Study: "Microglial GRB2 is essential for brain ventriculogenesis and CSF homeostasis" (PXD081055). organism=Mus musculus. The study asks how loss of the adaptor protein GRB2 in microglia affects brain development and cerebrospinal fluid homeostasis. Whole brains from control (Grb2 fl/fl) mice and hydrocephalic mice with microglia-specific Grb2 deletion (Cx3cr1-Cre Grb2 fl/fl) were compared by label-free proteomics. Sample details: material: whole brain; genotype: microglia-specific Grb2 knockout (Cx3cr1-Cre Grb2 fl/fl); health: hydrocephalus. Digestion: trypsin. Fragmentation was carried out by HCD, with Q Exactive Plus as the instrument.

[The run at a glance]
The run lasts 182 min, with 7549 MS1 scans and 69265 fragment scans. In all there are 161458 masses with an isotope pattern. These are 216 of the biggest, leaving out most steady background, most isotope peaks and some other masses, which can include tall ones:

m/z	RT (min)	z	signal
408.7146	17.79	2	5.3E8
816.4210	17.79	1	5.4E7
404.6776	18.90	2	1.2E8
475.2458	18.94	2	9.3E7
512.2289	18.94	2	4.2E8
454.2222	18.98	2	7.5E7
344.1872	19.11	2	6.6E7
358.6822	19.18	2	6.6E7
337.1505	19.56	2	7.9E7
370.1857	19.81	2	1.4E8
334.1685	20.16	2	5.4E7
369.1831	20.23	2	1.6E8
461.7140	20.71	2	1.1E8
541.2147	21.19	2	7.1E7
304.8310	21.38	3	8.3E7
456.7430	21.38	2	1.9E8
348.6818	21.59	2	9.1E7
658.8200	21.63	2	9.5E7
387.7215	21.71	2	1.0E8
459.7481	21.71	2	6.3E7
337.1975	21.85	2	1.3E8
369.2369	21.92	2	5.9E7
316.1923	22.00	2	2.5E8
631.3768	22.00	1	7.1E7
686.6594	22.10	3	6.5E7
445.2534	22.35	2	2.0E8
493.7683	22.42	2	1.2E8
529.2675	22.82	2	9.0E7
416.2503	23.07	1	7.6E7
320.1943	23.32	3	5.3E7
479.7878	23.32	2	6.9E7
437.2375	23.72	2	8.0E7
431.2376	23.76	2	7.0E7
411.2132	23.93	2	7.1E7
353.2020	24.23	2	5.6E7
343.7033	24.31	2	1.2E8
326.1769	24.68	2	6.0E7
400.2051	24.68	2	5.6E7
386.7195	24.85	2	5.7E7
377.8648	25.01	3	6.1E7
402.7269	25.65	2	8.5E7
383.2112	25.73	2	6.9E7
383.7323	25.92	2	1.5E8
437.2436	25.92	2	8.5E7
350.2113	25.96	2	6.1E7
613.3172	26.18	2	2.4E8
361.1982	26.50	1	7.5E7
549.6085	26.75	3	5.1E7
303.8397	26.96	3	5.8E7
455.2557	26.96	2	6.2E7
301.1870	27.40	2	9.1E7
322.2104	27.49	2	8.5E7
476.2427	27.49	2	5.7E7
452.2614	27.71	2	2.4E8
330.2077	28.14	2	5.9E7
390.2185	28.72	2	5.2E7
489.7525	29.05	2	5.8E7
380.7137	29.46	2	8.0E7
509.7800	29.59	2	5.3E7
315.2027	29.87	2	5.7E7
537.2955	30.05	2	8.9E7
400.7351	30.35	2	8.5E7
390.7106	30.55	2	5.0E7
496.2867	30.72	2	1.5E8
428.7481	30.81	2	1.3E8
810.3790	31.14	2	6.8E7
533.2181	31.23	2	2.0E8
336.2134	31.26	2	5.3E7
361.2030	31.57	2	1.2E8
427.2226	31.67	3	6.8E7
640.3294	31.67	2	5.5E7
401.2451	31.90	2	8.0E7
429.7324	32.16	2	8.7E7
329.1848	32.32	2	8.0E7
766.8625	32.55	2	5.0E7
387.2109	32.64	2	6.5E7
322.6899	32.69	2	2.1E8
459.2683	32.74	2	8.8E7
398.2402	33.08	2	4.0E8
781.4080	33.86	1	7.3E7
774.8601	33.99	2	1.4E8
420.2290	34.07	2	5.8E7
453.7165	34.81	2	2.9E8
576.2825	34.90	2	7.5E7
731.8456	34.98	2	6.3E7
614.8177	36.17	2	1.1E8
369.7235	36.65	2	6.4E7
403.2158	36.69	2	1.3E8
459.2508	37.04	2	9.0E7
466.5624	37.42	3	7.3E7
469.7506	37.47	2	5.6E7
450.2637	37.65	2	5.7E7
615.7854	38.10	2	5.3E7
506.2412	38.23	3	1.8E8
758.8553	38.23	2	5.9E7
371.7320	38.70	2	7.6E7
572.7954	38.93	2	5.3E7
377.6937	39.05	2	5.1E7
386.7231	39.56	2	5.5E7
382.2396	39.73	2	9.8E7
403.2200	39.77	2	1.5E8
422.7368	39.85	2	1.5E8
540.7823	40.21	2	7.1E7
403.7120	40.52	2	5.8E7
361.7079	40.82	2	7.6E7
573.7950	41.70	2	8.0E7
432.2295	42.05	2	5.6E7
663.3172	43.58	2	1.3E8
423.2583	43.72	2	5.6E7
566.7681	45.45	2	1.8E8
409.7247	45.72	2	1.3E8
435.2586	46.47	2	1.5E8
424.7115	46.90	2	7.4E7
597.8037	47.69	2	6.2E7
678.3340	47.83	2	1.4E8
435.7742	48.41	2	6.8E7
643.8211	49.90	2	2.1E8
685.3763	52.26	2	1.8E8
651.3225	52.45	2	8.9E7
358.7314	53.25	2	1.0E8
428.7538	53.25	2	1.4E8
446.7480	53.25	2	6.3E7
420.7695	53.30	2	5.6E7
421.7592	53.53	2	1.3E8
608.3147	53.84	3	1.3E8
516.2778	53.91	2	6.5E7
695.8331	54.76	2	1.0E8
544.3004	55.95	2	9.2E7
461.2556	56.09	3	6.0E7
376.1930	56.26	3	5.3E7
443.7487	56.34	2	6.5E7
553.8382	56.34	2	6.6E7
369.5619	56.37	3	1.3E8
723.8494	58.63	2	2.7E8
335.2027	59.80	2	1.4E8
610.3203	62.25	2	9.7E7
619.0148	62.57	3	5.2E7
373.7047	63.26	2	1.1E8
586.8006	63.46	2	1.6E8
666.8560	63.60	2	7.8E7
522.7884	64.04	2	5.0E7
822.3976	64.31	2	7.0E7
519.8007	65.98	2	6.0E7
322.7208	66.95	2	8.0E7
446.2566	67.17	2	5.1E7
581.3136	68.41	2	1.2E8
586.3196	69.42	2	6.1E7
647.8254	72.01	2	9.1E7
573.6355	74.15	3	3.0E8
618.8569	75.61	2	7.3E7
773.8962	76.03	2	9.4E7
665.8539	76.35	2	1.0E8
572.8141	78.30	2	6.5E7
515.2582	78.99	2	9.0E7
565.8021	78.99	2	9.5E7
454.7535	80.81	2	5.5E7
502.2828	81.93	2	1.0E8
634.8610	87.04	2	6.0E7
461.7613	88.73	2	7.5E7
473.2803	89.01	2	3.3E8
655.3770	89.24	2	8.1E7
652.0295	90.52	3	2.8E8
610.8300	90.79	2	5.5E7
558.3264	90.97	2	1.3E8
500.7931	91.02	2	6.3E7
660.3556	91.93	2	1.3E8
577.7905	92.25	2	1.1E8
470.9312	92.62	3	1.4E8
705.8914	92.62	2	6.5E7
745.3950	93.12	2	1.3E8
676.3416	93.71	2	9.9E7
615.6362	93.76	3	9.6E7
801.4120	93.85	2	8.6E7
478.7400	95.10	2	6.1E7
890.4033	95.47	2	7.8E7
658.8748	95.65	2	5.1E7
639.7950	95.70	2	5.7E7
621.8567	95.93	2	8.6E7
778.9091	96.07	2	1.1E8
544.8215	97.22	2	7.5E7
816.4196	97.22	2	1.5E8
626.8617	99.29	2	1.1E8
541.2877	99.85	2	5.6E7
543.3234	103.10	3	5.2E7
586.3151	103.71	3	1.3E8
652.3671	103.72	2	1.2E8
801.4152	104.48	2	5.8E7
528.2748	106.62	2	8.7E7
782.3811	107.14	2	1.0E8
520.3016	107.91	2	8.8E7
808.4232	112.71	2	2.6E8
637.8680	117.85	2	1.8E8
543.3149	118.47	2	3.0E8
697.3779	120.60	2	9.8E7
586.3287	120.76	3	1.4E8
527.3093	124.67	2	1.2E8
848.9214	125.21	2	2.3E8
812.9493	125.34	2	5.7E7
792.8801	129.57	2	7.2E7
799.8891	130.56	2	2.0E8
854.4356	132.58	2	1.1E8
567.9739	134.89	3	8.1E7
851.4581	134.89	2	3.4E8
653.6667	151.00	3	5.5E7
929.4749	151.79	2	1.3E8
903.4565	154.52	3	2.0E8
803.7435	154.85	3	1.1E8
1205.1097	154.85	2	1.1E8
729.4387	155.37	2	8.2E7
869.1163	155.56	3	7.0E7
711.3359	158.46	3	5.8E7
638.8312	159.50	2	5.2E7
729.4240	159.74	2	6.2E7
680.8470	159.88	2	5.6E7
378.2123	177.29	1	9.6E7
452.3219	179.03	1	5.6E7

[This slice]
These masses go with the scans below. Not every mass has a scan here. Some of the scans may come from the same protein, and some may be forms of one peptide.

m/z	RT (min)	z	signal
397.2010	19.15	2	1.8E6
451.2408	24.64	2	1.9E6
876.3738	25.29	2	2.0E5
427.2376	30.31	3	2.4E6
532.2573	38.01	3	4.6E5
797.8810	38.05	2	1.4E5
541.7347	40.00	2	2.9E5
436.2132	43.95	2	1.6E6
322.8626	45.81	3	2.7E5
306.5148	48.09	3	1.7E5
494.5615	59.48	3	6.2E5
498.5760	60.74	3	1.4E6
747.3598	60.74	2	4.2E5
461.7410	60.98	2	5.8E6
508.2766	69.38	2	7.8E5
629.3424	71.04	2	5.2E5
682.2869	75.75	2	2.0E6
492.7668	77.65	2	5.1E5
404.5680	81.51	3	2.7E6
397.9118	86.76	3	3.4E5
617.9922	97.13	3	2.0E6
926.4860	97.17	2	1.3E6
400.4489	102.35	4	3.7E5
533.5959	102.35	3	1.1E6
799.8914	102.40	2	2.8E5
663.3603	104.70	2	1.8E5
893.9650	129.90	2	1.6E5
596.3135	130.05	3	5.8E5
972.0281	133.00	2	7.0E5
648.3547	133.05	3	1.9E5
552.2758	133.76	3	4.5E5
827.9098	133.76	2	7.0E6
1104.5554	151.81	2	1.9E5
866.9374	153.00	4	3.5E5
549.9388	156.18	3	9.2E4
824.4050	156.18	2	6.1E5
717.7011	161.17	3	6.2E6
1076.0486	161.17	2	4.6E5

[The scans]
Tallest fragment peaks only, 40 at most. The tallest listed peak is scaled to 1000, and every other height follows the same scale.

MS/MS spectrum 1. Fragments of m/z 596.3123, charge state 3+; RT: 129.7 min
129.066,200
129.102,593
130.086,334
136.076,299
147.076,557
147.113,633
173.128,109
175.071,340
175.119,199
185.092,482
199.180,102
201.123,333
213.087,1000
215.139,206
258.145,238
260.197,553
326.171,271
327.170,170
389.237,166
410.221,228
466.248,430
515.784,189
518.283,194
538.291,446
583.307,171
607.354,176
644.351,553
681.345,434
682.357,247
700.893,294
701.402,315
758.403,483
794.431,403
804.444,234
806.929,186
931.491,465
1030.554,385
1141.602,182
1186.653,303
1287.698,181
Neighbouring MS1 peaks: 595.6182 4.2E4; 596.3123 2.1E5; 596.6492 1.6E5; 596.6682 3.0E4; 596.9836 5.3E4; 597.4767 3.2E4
Best candidate: SSPDLTGVVHIYEELK
Posterior probability: 0.99
From: TOM1-like protein 2 (Tom1l2, Q5SRX1)
Ions assigned:
129.102	y1-H2O
130.086	y1-NH3
136.076	imm. Y
147.076	a2
147.113	y1
175.071	b2
185.092	internal SP
213.087	internal PD
215.139	internal LT
258.145	internal TGV
260.197	y2
326.171	internal PDL
389.237	y3
466.248	y7++
515.784	y8++
518.283	y4
538.291	y14+++
583.307	internal PDLTGV
644.351	y11++
681.345	y5
700.893	y12++
758.403	y13++
794.431	y6
806.929	y14++
931.491	y7
1030.554	y8
1186.653	y10
1287.698	y11

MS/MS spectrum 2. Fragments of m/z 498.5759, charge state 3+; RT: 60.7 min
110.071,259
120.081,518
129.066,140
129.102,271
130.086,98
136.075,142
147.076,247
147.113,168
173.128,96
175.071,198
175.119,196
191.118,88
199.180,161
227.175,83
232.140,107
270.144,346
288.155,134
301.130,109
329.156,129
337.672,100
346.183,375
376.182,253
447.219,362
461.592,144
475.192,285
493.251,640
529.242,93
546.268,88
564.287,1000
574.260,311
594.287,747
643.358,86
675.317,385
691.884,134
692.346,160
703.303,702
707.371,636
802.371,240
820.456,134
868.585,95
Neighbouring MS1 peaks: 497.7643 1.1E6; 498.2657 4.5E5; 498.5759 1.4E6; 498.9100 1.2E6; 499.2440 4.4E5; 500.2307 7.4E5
Best candidate: SSYHVEVQAFNGR
Posterior probability: 0.99
From: Neural cell adhesion molecule L1 (L1cam, P11627)
Ions assigned:
110.071	imm. H
120.081	imm. F
136.075	imm. Y
147.076	a2
175.071	b2
175.119	y1
232.140	y2
301.130	internal YH
329.156	y3-NH3
346.183	y3
475.192	b4
493.251	y4
529.242	internal YHVE
546.268	a5
564.287	y5
574.260	b5
675.317	y6-NH3
692.346	y6
703.303	b6
802.371	b7

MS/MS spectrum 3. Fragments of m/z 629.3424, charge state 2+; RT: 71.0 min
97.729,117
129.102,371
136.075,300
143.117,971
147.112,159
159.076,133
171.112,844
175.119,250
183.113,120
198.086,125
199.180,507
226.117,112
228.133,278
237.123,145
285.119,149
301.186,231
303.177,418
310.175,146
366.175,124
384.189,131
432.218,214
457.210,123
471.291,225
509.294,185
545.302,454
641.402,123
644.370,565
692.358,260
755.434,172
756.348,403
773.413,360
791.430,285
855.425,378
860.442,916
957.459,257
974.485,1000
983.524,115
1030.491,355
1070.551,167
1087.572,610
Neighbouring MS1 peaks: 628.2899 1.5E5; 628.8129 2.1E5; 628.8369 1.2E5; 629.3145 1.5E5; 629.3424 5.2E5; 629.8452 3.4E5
Best candidate: AVLNSEVLEQR
Posterior probability: 0.99
From: Shootin-1 (Shtn1, Q8K2Q9)
Ions assigned:
143.117	a2
171.112	b2
175.119	y1
228.133	internal LN
303.177	y2
432.218	y3
545.302	y4
644.370	y5
773.413	y6
860.442	y7
957.459	y8-NH3
974.485	y8
1070.551	y9-NH3
1087.572	y9

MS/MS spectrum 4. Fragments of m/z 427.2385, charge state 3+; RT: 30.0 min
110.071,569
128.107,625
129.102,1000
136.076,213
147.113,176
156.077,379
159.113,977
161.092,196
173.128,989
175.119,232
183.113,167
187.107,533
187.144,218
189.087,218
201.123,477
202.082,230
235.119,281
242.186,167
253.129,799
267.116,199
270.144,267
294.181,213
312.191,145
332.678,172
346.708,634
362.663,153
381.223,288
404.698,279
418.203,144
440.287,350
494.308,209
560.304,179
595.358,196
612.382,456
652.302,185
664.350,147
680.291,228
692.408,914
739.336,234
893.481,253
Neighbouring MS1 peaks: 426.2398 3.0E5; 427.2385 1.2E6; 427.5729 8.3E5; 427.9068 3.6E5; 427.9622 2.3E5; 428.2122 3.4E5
Best candidate: VTSVSNPTIKPH
Posterior probability: 0.99
From: Rho guanine nucleotide exchange factor 7 (Arhgef7, Q9ES28)
Ions assigned:
110.071	imm. H
156.077	y1
159.113	internal SV-CO
161.092	internal TS-CO
173.128	a2
183.113	b2-H2O
187.107	internal SV
189.087	internal TS
201.123	b2
202.082	internal SN
235.119	y2-H2O
242.186	internal IK
253.129	y2
270.144	b3-H2O
294.181	internal PTI-H2O
312.191	internal PTI
346.708	y6++
381.223	y3
440.287	internal PTIK
494.308	y4
595.358	y5
692.408	y6
893.481	y8

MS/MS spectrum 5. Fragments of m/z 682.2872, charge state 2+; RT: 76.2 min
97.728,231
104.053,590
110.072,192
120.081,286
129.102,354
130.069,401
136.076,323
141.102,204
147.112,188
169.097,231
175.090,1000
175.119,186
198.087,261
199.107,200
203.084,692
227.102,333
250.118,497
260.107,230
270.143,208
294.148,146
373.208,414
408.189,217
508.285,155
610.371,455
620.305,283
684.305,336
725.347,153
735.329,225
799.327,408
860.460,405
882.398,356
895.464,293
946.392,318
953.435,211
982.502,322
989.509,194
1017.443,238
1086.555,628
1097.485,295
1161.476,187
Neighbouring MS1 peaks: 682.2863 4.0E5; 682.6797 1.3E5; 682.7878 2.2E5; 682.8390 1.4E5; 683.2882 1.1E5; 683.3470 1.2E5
Best candidate: MAGSAFDFENM(ox)K
Posterior probability: 0.99
From: Rab GDP dissociation inhibitor alpha (Gdi1, P50396)
Ions assigned:
104.053	imm. M
120.081	imm. F
129.102	y1-H2O
147.112	y1
175.090	a2
203.084	b2
260.107	b3
294.148	y2
408.189	y3
620.305	y5-CH4SO
684.305	y5
735.329	y6-CH4SO
799.327	y6
882.398	y7-CH4SO
946.392	y7
953.435	y8-CH4SO
1017.443	y8
1097.485	y10-CH4SO
1161.476	y10

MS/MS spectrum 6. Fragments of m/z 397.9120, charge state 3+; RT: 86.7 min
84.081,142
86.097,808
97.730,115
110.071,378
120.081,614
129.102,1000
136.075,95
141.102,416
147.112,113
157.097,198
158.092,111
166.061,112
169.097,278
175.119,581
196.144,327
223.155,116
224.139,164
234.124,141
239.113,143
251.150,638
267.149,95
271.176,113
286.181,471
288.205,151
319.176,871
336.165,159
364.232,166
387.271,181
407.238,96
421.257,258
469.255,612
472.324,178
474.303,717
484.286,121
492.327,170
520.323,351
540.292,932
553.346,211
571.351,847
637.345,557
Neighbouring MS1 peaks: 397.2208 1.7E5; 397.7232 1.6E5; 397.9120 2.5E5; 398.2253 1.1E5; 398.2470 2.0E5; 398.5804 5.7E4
Best candidate: unassigned

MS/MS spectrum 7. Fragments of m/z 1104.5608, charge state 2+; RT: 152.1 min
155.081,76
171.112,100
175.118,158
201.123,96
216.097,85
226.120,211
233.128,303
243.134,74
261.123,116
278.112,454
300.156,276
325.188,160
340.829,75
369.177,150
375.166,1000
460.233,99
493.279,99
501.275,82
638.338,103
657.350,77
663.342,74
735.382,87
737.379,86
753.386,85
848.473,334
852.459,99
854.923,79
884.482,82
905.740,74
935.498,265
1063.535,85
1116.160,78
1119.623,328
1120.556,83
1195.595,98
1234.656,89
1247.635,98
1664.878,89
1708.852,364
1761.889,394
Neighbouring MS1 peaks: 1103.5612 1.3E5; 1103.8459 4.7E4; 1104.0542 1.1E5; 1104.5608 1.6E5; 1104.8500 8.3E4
Best candidate: GIEFPMADLDALSPIHTPQR
Posterior probability: 0.99
From: TOM1-like protein 2 (Tom1l2, Q5SRX1)
Ions assigned:
171.112	b2
175.118	y1
300.156	b3
501.275	y4
638.338	y5
848.473	y7
935.498	y8
1119.623	y10
1234.656	y11
1761.889	y16

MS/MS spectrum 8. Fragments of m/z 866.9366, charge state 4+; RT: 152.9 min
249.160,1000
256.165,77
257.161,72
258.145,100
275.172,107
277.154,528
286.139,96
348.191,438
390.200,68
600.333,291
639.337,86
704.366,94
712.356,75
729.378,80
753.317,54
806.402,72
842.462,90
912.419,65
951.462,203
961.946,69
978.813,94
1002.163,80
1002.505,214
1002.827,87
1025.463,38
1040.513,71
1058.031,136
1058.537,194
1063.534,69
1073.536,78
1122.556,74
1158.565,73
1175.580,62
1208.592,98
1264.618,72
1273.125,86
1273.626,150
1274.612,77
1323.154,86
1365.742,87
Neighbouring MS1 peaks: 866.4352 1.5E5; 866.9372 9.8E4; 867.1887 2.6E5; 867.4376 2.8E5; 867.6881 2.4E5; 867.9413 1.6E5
Best candidate: YIAIASTTVETAEPEKEVEPALELLEPIDQK with a calcium ion in place of two protons (+37.947 Da); the site is not settled
Posterior probability: 0.40
From: Rab GDP dissociation inhibitor alpha (Gdi1, P50396), if the peptide is right
Ions assigned:
249.160	a2
256.165	internal AIA
257.161	y2-H2O
258.145	y2-NH3
275.172	y2
277.154	b2
348.191	b3
390.200	y3
600.333	y5
712.356	y6-NH3
729.378	y6
842.462	y7
1002.163	y27+++
1002.505	y27+++ M+1
1058.031	y18++
1058.537	y18++ M+1
1063.534	y29+++
1122.556	y19++
1208.592	y21++
1264.618	y22-NH3++
1273.125	y22++
1273.626	y22++ M+1
1365.742	y12

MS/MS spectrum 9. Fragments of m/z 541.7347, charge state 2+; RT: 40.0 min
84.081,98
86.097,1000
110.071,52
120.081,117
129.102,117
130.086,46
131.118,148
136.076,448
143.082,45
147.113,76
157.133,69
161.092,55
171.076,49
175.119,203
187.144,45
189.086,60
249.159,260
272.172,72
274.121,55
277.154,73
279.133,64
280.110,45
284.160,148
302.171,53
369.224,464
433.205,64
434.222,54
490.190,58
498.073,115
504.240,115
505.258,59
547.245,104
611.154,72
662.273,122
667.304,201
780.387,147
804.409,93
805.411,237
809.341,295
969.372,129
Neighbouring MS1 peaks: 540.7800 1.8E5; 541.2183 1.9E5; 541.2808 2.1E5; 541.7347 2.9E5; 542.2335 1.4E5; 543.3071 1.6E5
Best candidate: IC(cam)FDENER
Posterior probability: 0.99
From: Guanylate cyclase soluble subunit alpha-2 (Gucy1a2, F8VQK3)
Ions assigned:
86.097	imm. L/I
120.081	imm. F
175.119	y1
274.121	b2
547.245	y4
662.273	y5
809.341	y6
969.372	y7
Looks chimeric with: STILYAGNDK (2+), giving y1 147.113, b2 189.086, b3 302.171, y4 433.205, y5 504.240, y6 667.304, y7 780.387

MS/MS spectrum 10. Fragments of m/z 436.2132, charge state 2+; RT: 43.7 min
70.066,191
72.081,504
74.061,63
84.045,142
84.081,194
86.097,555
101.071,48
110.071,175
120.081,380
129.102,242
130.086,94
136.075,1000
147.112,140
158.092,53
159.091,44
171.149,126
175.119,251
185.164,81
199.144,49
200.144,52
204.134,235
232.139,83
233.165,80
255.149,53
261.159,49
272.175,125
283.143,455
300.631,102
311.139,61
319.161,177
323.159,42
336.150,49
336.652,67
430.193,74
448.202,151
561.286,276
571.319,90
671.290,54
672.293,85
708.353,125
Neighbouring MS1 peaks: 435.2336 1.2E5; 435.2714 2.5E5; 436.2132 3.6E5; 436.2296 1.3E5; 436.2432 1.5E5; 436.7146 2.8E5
Best candidate: YFIEDGK
Posterior probability: 0.98
From: Neural cell adhesion molecule L1 (L1cam, P11627)
Ions assigned:
84.045	imm. E-H2O
84.081	imm. K-NH3
86.097	imm. L/I
120.081	imm. F
129.102	y1-H2O
130.086	y1-NH3
136.075	imm. Y
147.112	y1
204.134	y2
233.165	internal FI-CO
261.159	internal FI
283.143	a2
311.139	b2
319.161	y3
430.193	y4-H2O
448.202	y4
561.286	y5
708.353	y6

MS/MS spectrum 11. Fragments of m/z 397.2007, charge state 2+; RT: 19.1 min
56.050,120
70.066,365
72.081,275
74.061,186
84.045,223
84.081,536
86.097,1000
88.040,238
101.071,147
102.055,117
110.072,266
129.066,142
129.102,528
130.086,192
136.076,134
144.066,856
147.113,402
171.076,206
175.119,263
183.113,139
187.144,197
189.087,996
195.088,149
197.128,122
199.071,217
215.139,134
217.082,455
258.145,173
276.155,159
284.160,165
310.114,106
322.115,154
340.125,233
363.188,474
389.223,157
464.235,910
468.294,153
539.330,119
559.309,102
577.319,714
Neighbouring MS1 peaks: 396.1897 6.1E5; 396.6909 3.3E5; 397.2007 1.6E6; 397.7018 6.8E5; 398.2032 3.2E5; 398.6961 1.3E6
Best candidate: DTLTSEK
Posterior probability: 0.99
From: Calcyclin-binding protein (Cacybp, Q9CXW3)
Ions assigned:
74.061	imm. T
84.045	imm. E-H2O
84.081	imm. K-NH3
86.097	imm. L/I
88.040	a1
102.055	imm. E
129.102	y1-H2O
130.086	y1-NH3
147.113	y1
187.144	internal TL-CO
189.087	a2
197.128	internal TL-H2O
199.071	b2-H2O
215.139	internal TL
217.082	b2
258.145	y2-H2O
276.155	y2
363.188	y3
464.235	y4
559.309	y5-H2O
577.319	y5

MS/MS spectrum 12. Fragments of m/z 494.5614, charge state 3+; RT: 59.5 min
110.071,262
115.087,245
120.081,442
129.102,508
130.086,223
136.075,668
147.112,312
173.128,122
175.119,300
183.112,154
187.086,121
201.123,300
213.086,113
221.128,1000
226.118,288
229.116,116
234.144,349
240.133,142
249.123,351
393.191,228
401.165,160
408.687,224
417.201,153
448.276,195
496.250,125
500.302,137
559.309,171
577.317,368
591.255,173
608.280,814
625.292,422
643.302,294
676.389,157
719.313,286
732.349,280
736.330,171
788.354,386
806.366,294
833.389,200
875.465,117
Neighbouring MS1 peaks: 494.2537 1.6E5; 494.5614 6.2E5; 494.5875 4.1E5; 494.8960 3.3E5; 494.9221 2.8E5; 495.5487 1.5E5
Best candidate: TFEGVDPQNTSMR
Posterior probability: 0.99
From: Rab GDP dissociation inhibitor alpha (Gdi1, P50396)
Ions assigned:
120.081	imm. F
175.119	y1
221.128	a2
249.123	b2
393.191	y3
401.165	internal EGVD
408.687	y7-NH3++
417.201	y7++
591.255	y5-NH3
608.280	y5
719.313	y6-NH3
833.389	y7
Looks chimeric with: EIRDEYVETLSK (3+), giving y1 147.112, y2 234.144, y4 448.276, y5 577.317, b5 643.302, y6 676.389, b6 806.366

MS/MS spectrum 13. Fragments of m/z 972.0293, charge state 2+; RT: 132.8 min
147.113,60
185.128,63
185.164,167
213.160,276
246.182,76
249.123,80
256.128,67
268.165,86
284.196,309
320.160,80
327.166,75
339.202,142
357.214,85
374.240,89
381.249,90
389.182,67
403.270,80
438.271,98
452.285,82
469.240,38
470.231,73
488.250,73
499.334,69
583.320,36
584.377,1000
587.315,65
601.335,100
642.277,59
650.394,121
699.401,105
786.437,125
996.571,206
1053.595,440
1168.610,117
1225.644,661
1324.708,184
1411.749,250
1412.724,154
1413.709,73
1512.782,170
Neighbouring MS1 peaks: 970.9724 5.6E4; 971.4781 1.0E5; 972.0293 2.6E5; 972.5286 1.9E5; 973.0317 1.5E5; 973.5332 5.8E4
Best candidate: VLAFTSVGDGPLSDPIQVK
Posterior probability: 0.99
From: Receptor-type tyrosine-protein phosphatase S (Ptprs, B0V2N1)
Ions assigned:
147.113	y1
185.128	internal LA
185.164	a2
213.160	b2
246.182	y2
249.123	internal FT
268.165	internal GPL
284.196	b3
320.160	internal AFT
339.202	internal PIQ
357.214	y3-NH3
374.240	y3
438.271	internal PIQV
584.377	y5
601.335	b6-H2O
699.401	y6
786.437	y7
996.571	y9
1053.595	y10
1168.610	y11
1225.644	y12
1324.708	y13
1411.749	y14
1512.782	y15

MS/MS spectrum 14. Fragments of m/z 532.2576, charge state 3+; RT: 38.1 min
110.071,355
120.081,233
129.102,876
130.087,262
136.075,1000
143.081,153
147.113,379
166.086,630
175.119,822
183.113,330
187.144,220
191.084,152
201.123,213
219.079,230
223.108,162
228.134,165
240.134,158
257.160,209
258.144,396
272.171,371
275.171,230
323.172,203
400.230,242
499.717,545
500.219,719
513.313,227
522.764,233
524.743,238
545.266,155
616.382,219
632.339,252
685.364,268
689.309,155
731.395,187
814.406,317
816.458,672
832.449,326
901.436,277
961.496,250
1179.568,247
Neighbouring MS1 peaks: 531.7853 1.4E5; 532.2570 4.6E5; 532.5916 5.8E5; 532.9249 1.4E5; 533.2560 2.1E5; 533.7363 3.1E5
Best candidate: INGMSMETVNKDQK
Posterior probability: 0.99
From: Neural cell adhesion molecule L1 (L1cam, P11627)
Ions assigned:
129.102	y1-H2O
130.087	y1-NH3
147.113	y1
228.134	b2
257.160	a3
258.144	y2-NH3
275.171	y2
632.339	y5
731.395	y6
832.449	y7
961.496	y8
1179.568	y10

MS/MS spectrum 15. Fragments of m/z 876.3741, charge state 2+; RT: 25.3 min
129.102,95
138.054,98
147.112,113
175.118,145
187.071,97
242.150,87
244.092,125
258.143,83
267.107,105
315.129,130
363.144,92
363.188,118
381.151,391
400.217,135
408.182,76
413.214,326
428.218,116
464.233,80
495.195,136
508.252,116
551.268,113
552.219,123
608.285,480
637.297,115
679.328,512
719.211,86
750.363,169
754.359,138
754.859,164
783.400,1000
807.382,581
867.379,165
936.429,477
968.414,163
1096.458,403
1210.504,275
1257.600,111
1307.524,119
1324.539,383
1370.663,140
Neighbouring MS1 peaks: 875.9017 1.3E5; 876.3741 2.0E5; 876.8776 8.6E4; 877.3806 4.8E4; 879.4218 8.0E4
Best candidate: ADAGLNNC(cam)EGAAGSTSEK
Posterior probability: 0.90
From: AN1-type zinc finger protein 5 (Zfand5, O88878)
Ions assigned:
129.102	y1-H2O
147.112	y1
187.071	b2
242.150	internal AGL
244.092	internal DAG
258.143	y2-H2O
315.129	b4
363.188	y3
400.217	a5
428.218	b5
464.233	y4
551.268	y5
608.285	y6
679.328	y7
750.363	y8
807.382	y9
867.379	prec-H2O++
936.429	y10
1096.458	y11
1210.504	y12
1307.524	y13-NH3
1324.539	y13

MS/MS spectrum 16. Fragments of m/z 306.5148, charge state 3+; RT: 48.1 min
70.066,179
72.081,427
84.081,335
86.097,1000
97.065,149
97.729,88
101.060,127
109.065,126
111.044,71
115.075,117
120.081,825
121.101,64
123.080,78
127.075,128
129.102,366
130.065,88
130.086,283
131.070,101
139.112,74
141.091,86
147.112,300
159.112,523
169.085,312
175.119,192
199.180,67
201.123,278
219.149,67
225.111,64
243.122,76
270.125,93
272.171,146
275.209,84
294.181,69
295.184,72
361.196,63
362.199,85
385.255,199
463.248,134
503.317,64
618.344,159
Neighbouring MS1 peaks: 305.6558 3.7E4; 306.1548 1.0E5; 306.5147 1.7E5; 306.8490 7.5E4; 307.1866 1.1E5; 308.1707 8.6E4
Best candidate: SVLDDIKK
Posterior probability: 0.95
From: Transcriptional regulator ATRX (Atrx, Q61687)
Ions assigned:
72.081	imm. V
84.081	imm. K-NH3
86.097	imm. L/I
129.102	y1-H2O
130.086	y1-NH3
147.112	y1
159.112	a2
275.209	y2
503.317	y4
618.344	y5

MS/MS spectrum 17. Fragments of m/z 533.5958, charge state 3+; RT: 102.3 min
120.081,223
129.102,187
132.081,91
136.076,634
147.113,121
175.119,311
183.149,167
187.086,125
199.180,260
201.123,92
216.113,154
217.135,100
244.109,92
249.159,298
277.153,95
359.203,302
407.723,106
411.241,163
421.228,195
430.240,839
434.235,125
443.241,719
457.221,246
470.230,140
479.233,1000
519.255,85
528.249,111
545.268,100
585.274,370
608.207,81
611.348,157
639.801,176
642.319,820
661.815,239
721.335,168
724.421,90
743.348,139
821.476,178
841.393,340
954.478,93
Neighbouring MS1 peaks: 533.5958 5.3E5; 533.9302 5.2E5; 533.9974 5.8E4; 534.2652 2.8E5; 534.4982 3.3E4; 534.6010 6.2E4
Best candidate: LYTLVLTDPDAPSR with a calcium ion in place of two protons (+37.947 Da); the site is not settled
Posterior probability: 0.90
From: Phosphatidylethanolamine-binding protein 1 (Pebp1, P70296)
Ions assigned:
136.076	imm. Y
175.119	y1
249.159	a2
277.153	b2
359.203	y3
430.240	y4
545.268	y5
642.319	y6
661.815	y12++
743.348	y13++

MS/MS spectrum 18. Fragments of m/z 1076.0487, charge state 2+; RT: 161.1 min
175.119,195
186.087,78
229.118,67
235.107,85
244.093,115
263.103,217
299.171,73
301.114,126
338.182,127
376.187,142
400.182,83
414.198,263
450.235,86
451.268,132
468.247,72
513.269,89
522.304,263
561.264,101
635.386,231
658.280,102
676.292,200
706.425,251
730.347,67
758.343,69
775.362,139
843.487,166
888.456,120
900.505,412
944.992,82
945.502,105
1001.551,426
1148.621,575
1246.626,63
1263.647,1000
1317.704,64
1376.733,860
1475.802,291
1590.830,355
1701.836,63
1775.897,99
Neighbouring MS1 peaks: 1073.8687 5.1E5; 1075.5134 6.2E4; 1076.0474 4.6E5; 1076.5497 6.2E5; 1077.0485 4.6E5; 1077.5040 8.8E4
Best candidate: FDLGQDVIDFTGHALALYR
Posterior probability: 0.99
From: Rab GDP dissociation inhibitor alpha (Gdi1, P50396)
Ions assigned:
175.119	y1
186.087	internal GQ
229.118	internal DL
235.107	a2
244.093	internal QD
263.103	b2
299.171	internal LGQ
301.114	internal GQD
338.182	y2
376.187	b3
400.182	internal GQDV
414.198	internal DLGQ
451.268	y3
522.304	y4
561.264	b5
635.386	y5
658.280	b6-H2O
676.292	b6
706.425	y6
758.343	b7-NH3
775.362	b7
843.487	y7
900.505	y8
944.992	y17++
945.502	y17++ M+1
1001.551	y9
1148.621	y10
1246.626	y11-NH3
1263.647	y11
1376.733	y12
1475.802	y13
1590.830	y14
1775.897	y16

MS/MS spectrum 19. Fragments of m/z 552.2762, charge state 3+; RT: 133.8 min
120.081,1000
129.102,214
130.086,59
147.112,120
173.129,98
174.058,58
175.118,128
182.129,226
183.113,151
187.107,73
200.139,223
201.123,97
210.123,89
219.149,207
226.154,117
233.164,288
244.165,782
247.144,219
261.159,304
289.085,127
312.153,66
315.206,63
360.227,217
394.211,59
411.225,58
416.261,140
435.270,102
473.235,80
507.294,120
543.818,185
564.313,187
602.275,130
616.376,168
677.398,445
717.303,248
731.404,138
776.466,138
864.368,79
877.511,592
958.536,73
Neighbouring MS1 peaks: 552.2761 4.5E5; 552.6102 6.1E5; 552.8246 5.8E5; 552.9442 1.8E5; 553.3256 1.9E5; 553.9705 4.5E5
Best candidate: FLVFVANFDENDPK
Posterior probability: 0.99
From: Rab GDP dissociation inhibitor alpha (Gdi1, P50396)
Ions assigned:
120.081	imm. F
129.102	y1-H2O
130.086	y1-NH3
147.112	y1
219.149	internal VF-CO
226.154	y2-H2O
233.164	a2
244.165	y2
247.144	internal VF
261.159	b2
360.227	b3
473.235	y4
507.294	b4
602.275	y5
677.398	b6
717.303	y6
864.368	y7
Looks chimeric with: QVTVLELFR (2+), giving y1 175.118, y3 435.270, y4 564.313, y6 776.466, y7 877.511

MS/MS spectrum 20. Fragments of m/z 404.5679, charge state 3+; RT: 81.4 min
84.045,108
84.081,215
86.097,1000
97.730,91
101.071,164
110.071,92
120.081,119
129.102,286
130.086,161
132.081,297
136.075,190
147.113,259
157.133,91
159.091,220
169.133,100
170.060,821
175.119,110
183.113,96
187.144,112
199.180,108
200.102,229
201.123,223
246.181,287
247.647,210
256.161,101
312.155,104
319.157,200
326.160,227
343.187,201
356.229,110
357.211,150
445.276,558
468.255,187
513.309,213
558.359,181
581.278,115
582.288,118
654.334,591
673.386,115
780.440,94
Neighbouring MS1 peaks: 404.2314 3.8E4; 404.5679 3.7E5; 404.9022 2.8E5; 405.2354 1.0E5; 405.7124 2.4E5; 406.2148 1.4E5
Best candidate: WRPVDLAQVK
Posterior probability: 0.99
From: Neural cell adhesion molecule L1 (L1cam, P11627)
Ions assigned:
84.045	imm. Q-NH3
84.081	imm. K-NH3
86.097	imm. L/I
101.071	imm. Q
129.102	y1-H2O
130.086	y1-NH3
147.113	y1
159.091	imm. W
200.102	internal AQ
246.181	y2
312.155	internal PVD
319.157	b5-NH3++
326.160	b2-NH3
343.187	b2
356.229	y3-H2O
357.211	y3-NH3
445.276	y4
468.255	internal RPVD
513.309	y9++
558.359	y5
654.334	b5
673.386	y6

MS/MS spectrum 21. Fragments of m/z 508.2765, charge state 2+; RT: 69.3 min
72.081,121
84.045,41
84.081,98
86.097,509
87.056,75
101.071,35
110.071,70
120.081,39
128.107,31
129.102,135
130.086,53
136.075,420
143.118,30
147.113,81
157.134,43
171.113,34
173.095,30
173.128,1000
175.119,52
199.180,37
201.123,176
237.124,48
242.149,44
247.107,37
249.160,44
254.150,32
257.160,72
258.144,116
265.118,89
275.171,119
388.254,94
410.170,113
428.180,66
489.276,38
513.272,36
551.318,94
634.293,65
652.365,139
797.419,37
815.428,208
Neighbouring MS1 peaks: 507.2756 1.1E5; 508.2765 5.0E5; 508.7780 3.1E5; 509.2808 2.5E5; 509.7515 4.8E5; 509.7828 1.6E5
Best candidate: SLYTYIQK
Posterior probability: 0.99
From: Receptor-type tyrosine-protein phosphatase S (Ptprs, B0V2N1)
Ions assigned:
84.045	imm. Q-NH3
84.081	imm. K-NH3
86.097	imm. L/I
101.071	imm. Q
129.102	y1-H2O
130.086	y1-NH3
136.075	imm. Y
147.113	y1
173.128	a2
201.123	b2
237.124	internal YT-CO
242.149	internal IQ
247.107	internal YT-H2O
257.160	y2-H2O
258.144	y2-NH3
265.118	internal YT
275.171	y2
388.254	y3
410.170	internal YTY-H2O
428.180	internal YTY
551.318	y4
652.365	y5
797.419	y6-H2O
815.428	y6

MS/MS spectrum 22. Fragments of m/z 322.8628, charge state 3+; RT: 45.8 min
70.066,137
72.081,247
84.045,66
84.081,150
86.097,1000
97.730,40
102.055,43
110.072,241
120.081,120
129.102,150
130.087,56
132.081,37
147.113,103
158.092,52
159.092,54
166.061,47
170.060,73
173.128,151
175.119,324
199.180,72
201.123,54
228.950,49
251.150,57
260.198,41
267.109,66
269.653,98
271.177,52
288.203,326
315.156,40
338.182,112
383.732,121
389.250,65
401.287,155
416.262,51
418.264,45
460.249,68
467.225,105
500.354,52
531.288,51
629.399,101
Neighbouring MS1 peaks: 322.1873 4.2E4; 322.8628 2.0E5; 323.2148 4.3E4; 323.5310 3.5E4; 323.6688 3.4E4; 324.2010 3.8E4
Best candidate: SIHEVILR
Posterior probability: 0.99
From: Dymeclin (Dym, Q8CHY3)
Ions assigned:
72.081	imm. V
84.045	imm. E-H2O
86.097	imm. L/I
102.055	imm. E
110.072	imm. H
158.092	y1-NH3
173.128	a2
175.119	y1
201.123	b2
251.150	internal IH
267.109	internal HE
271.177	y2-NH3
288.203	y2
338.182	b3
383.732	y6++
401.287	y3
467.225	b4
500.354	y4
629.399	y5

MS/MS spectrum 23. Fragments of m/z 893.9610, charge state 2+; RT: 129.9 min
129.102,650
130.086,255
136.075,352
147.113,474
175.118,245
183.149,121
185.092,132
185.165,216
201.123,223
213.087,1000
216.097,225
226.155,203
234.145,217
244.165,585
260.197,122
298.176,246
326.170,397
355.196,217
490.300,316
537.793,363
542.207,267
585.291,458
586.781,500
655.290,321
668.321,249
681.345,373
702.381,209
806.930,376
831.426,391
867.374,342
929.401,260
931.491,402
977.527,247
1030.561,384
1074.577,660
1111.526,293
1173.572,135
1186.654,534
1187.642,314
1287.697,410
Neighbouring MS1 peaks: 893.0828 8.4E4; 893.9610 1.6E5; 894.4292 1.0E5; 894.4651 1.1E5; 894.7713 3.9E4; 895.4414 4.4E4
The same neutral mass as scan 1, at another charge and at about the same time. Recurring here: that scan's y1, y2, y5, y7, y8, y10, y11 and y14++.
Best candidate: SSPDLTGVVHIYEELK
Posterior probability: 0.99
From: TOM1-like protein 2 (Tom1l2, Q5SRX1)
Ions assigned:
129.102	y1-H2O
130.086	y1-NH3
136.075	imm. Y
147.113	y1
260.197	y2
326.170	internal PDL
681.345	y5
806.930	y14++
931.491	y7
1030.561	y8
1186.654	y10
1287.697	y11

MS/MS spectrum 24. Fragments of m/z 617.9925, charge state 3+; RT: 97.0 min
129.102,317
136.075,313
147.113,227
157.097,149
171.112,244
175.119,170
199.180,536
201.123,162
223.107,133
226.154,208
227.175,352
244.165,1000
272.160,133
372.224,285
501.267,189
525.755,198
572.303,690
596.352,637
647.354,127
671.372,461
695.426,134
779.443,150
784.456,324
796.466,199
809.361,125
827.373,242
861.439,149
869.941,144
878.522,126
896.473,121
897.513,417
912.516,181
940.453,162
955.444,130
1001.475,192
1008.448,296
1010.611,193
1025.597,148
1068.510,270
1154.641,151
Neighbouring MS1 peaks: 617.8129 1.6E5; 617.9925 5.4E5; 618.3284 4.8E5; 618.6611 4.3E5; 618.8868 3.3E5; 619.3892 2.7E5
Best candidate: LGTAMSHEIQLVAEGAPK
Posterior probability: 0.99
From: Neural cell adhesion molecule L1 (L1cam, P11627)
Ions assigned:
129.102	y1-H2O
147.113	y1
171.112	b2
226.154	y2-H2O
244.165	y2
272.160	b3
372.224	y4
501.267	y5
525.755	b10-H2O++
572.303	y6
671.372	y7
784.456	y8
809.361	b8-H2O
827.373	b8
869.941	y17++
912.516	y9
940.453	b9
1025.597	y10
1068.510	b10
1154.641	y11

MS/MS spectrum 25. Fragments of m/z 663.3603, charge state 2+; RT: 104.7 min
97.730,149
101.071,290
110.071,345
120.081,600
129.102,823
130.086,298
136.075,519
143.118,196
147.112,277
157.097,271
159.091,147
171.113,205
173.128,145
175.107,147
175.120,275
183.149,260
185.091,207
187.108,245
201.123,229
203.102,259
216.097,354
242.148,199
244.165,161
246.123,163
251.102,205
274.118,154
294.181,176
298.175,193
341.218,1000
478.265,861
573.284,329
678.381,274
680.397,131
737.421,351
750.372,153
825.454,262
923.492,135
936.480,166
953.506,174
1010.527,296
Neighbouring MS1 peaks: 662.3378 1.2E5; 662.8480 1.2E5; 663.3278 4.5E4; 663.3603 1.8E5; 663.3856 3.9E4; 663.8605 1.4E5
Best candidate: TTISWGPLEPPK
Posterior probability: 0.99
From: Rho guanine nucleotide exchange factor 7 (Arhgef7, Q9ES28)
Ions assigned:
129.102	y1-H2O
130.086	y1-NH3
147.112	y1
159.091	imm. W
175.107	a2
185.091	b2-H2O
203.102	b2
244.165	y2
298.175	b3-H2O
341.218	y3
680.397	y6
737.421	y7
923.492	y8
1010.527	y9

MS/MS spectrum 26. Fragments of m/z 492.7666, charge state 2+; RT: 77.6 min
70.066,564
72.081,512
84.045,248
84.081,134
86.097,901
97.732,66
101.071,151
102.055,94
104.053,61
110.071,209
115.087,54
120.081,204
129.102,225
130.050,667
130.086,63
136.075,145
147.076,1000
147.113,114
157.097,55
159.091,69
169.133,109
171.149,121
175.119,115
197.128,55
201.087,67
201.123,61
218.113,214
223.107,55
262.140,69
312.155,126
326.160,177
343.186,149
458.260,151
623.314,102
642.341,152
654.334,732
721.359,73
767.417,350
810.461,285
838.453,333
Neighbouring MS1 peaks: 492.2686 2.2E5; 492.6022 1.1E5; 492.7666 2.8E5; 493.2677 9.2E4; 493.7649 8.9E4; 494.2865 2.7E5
Relative to scan 20, the neutral mass is about 227.16 Da lighter. The peaks in common include scan 20's b2 and b5. Moved by the same mass: that scan's y4 to 218.113 (y2 here).
Best candidate: WRPVDLAQ
Posterior probability: 0.95
From: Neural cell adhesion molecule L1 (L1cam, P11627)
Ions assigned:
70.066	imm. P
72.081	imm. V
84.045	imm. Q-NH3
86.097	imm. L/I
101.071	imm. Q
130.050	y1-NH3
147.076	y1
159.091	imm. W
169.133	internal PV-CO
197.128	internal PV
201.087	y2-NH3
218.113	y2
312.155	internal PVD
326.160	b2-NH3
343.186	b2
642.341	y6
654.334	b5
767.417	b6
810.461	a7
838.453	b7

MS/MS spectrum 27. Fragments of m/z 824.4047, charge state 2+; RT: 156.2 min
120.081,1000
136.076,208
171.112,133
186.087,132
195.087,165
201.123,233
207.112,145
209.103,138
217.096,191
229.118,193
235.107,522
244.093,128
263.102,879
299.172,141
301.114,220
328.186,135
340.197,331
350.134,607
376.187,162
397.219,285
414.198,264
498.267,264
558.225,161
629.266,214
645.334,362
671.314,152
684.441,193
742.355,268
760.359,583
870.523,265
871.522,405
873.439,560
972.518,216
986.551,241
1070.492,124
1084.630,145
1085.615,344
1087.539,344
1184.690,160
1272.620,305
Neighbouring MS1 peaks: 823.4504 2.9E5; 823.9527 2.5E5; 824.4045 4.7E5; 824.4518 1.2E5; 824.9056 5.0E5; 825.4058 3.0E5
Compared with scan 18, this peptide measures about 503.29 Da lighter. Recurring here: scan 18's b2 and b3. Shifted by that mass: that scan's y7 to 340.197 (y3 here), y8 to 397.219 (y4 here), y9 to 498.267 (y5 here), y10 to 645.334 (y6 here), y11 to 760.359 (y7 here).
Best candidate: FDLGQDVIDFTGHAL
Posterior probability: 0.99
From: Rab GDP dissociation inhibitor alpha (Gdi1, P50396)
Ions assigned:
120.081	imm. F
171.112	internal LG
186.087	internal GQ
195.087	internal GH
201.123	internal DL-CO
209.103	internal HA
229.118	internal DL
235.107	a2
244.093	internal QD
263.102	b2
299.172	internal LGQ
301.114	internal GQD
328.186	internal DVI
340.197	y3
376.187	b3
397.219	y4
414.198	internal DLGQ
498.267	y5
645.334	y6
742.355	y7-H2O
760.359	y7
873.439	y8
972.518	y9
1087.539	y10
1272.620	y12

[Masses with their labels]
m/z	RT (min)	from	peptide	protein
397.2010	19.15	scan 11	DTLTSEK	Cacybp
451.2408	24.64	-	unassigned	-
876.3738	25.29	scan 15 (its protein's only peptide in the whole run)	ADAGLNNC(cam)EGAAGSTSEK	Zfand5 (rests on one peptide)
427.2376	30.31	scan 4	VTSVSNPTIKPH	Arhgef7
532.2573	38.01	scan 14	INGMSMETVNKDQK	L1cam
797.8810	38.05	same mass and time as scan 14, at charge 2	INGMSMETVNKDQK	L1cam
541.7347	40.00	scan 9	IC(cam)FDENER	Gucy1a2
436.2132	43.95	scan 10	YFIEDGK	L1cam
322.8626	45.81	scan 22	SIHEVILR	Dym
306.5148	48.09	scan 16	SVLDDIKK	Atrx
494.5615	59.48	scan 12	TFEGVDPQNTSMR	Gdi1
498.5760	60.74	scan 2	SSYHVEVQAFNGR	L1cam
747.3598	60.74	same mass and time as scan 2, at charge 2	SSYHVEVQAFNGR	L1cam
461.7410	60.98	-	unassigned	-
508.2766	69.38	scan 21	SLYTYIQK	Ptprs
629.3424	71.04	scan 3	AVLNSEVLEQR	Shtn1
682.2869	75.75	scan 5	MAGSAFDFENM(ox)K	Gdi1
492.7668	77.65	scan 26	WRPVDLAQ	L1cam
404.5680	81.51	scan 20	WRPVDLAQVK	L1cam
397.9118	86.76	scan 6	unassigned	-
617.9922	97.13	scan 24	LGTAMSHEIQLVAEGAPK	L1cam
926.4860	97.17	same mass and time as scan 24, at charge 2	LGTAMSHEIQLVAEGAPK	L1cam
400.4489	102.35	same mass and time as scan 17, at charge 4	LYTLVLTDPDAPSR with a calcium ion in place of two protons (+37.947 Da) (unlocalised)	Pebp1
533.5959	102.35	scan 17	LYTLVLTDPDAPSR with a calcium ion in place of two protons (+37.947 Da) (unlocalised)	Pebp1
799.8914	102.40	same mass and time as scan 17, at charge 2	LYTLVLTDPDAPSR, carrying a calcium ion in place of two protons (+37.947 Da) at an undetermined site	Pebp1
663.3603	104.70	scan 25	TTISWGPLEPPK	Arhgef7
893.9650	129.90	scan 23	SSPDLTGVVHIYEELK	Tom1l2
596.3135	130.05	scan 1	SSPDLTGVVHIYEELK	Tom1l2
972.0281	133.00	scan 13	VLAFTSVGDGPLSDPIQVK	Ptprs
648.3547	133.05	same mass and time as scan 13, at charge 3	VLAFTSVGDGPLSDPIQVK	Ptprs
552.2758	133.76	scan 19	FLVFVANFDENDPK	Gdi1
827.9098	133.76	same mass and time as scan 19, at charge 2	FLVFVANFDENDPK	Gdi1
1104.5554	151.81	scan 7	GIEFPMADLDALSPIHTPQR	Tom1l2
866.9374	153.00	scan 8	YIAIASTTVETAEPEKEVEPALELLEPIDQK with a calcium ion in place of two protons (+37.947 Da) (unlocalised) (only a guess)	Gdi1, if the peptide is right
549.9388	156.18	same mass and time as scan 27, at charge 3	FDLGQDVIDFTGHAL	Gdi1
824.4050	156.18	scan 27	FDLGQDVIDFTGHAL	Gdi1
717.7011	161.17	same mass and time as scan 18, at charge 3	FDLGQDVIDFTGHALALYR	Gdi1
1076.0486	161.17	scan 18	FDLGQDVIDFTGHALALYR	Gdi1

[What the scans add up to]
- Scans 1, 7 and 23: 2 peptides of TOM1-like protein 2 (Tom1l2, Q5SRX1). These scans cover residues 130-145 and 148-167 of its 507 residues.
- Scans 2, 10, 14, 20, 24 and 26: 6 peptides of Neural cell adhesion molecule L1 (L1cam, P11627). These scans cover residues 119-136, 367-380, 568-574, 832-841 and 888-900 of its 1260 residues.
- Scans 4 and 25: 2 peptides of Rho guanine nucleotide exchange factor 7 (Arhgef7, Q9ES28). These scans cover residues 558-569 and 613-624 of its 862 residues.
- Scans 5, 12, 18, 19 and 27: 5 peptides of Rab GDP dissociation inhibitor alpha (Gdi1, P50396). These scans cover residues 143-169, 175-193 and 424-435 of its 447 residues. Scan 8 may belong here too.
- Scans 13 and 21: 2 peptides of Receptor-type tyrosine-protein phosphatase S (Ptprs, B0V2N1). These scans cover residues 488-506 and 1619-1626 of its 1907 residues.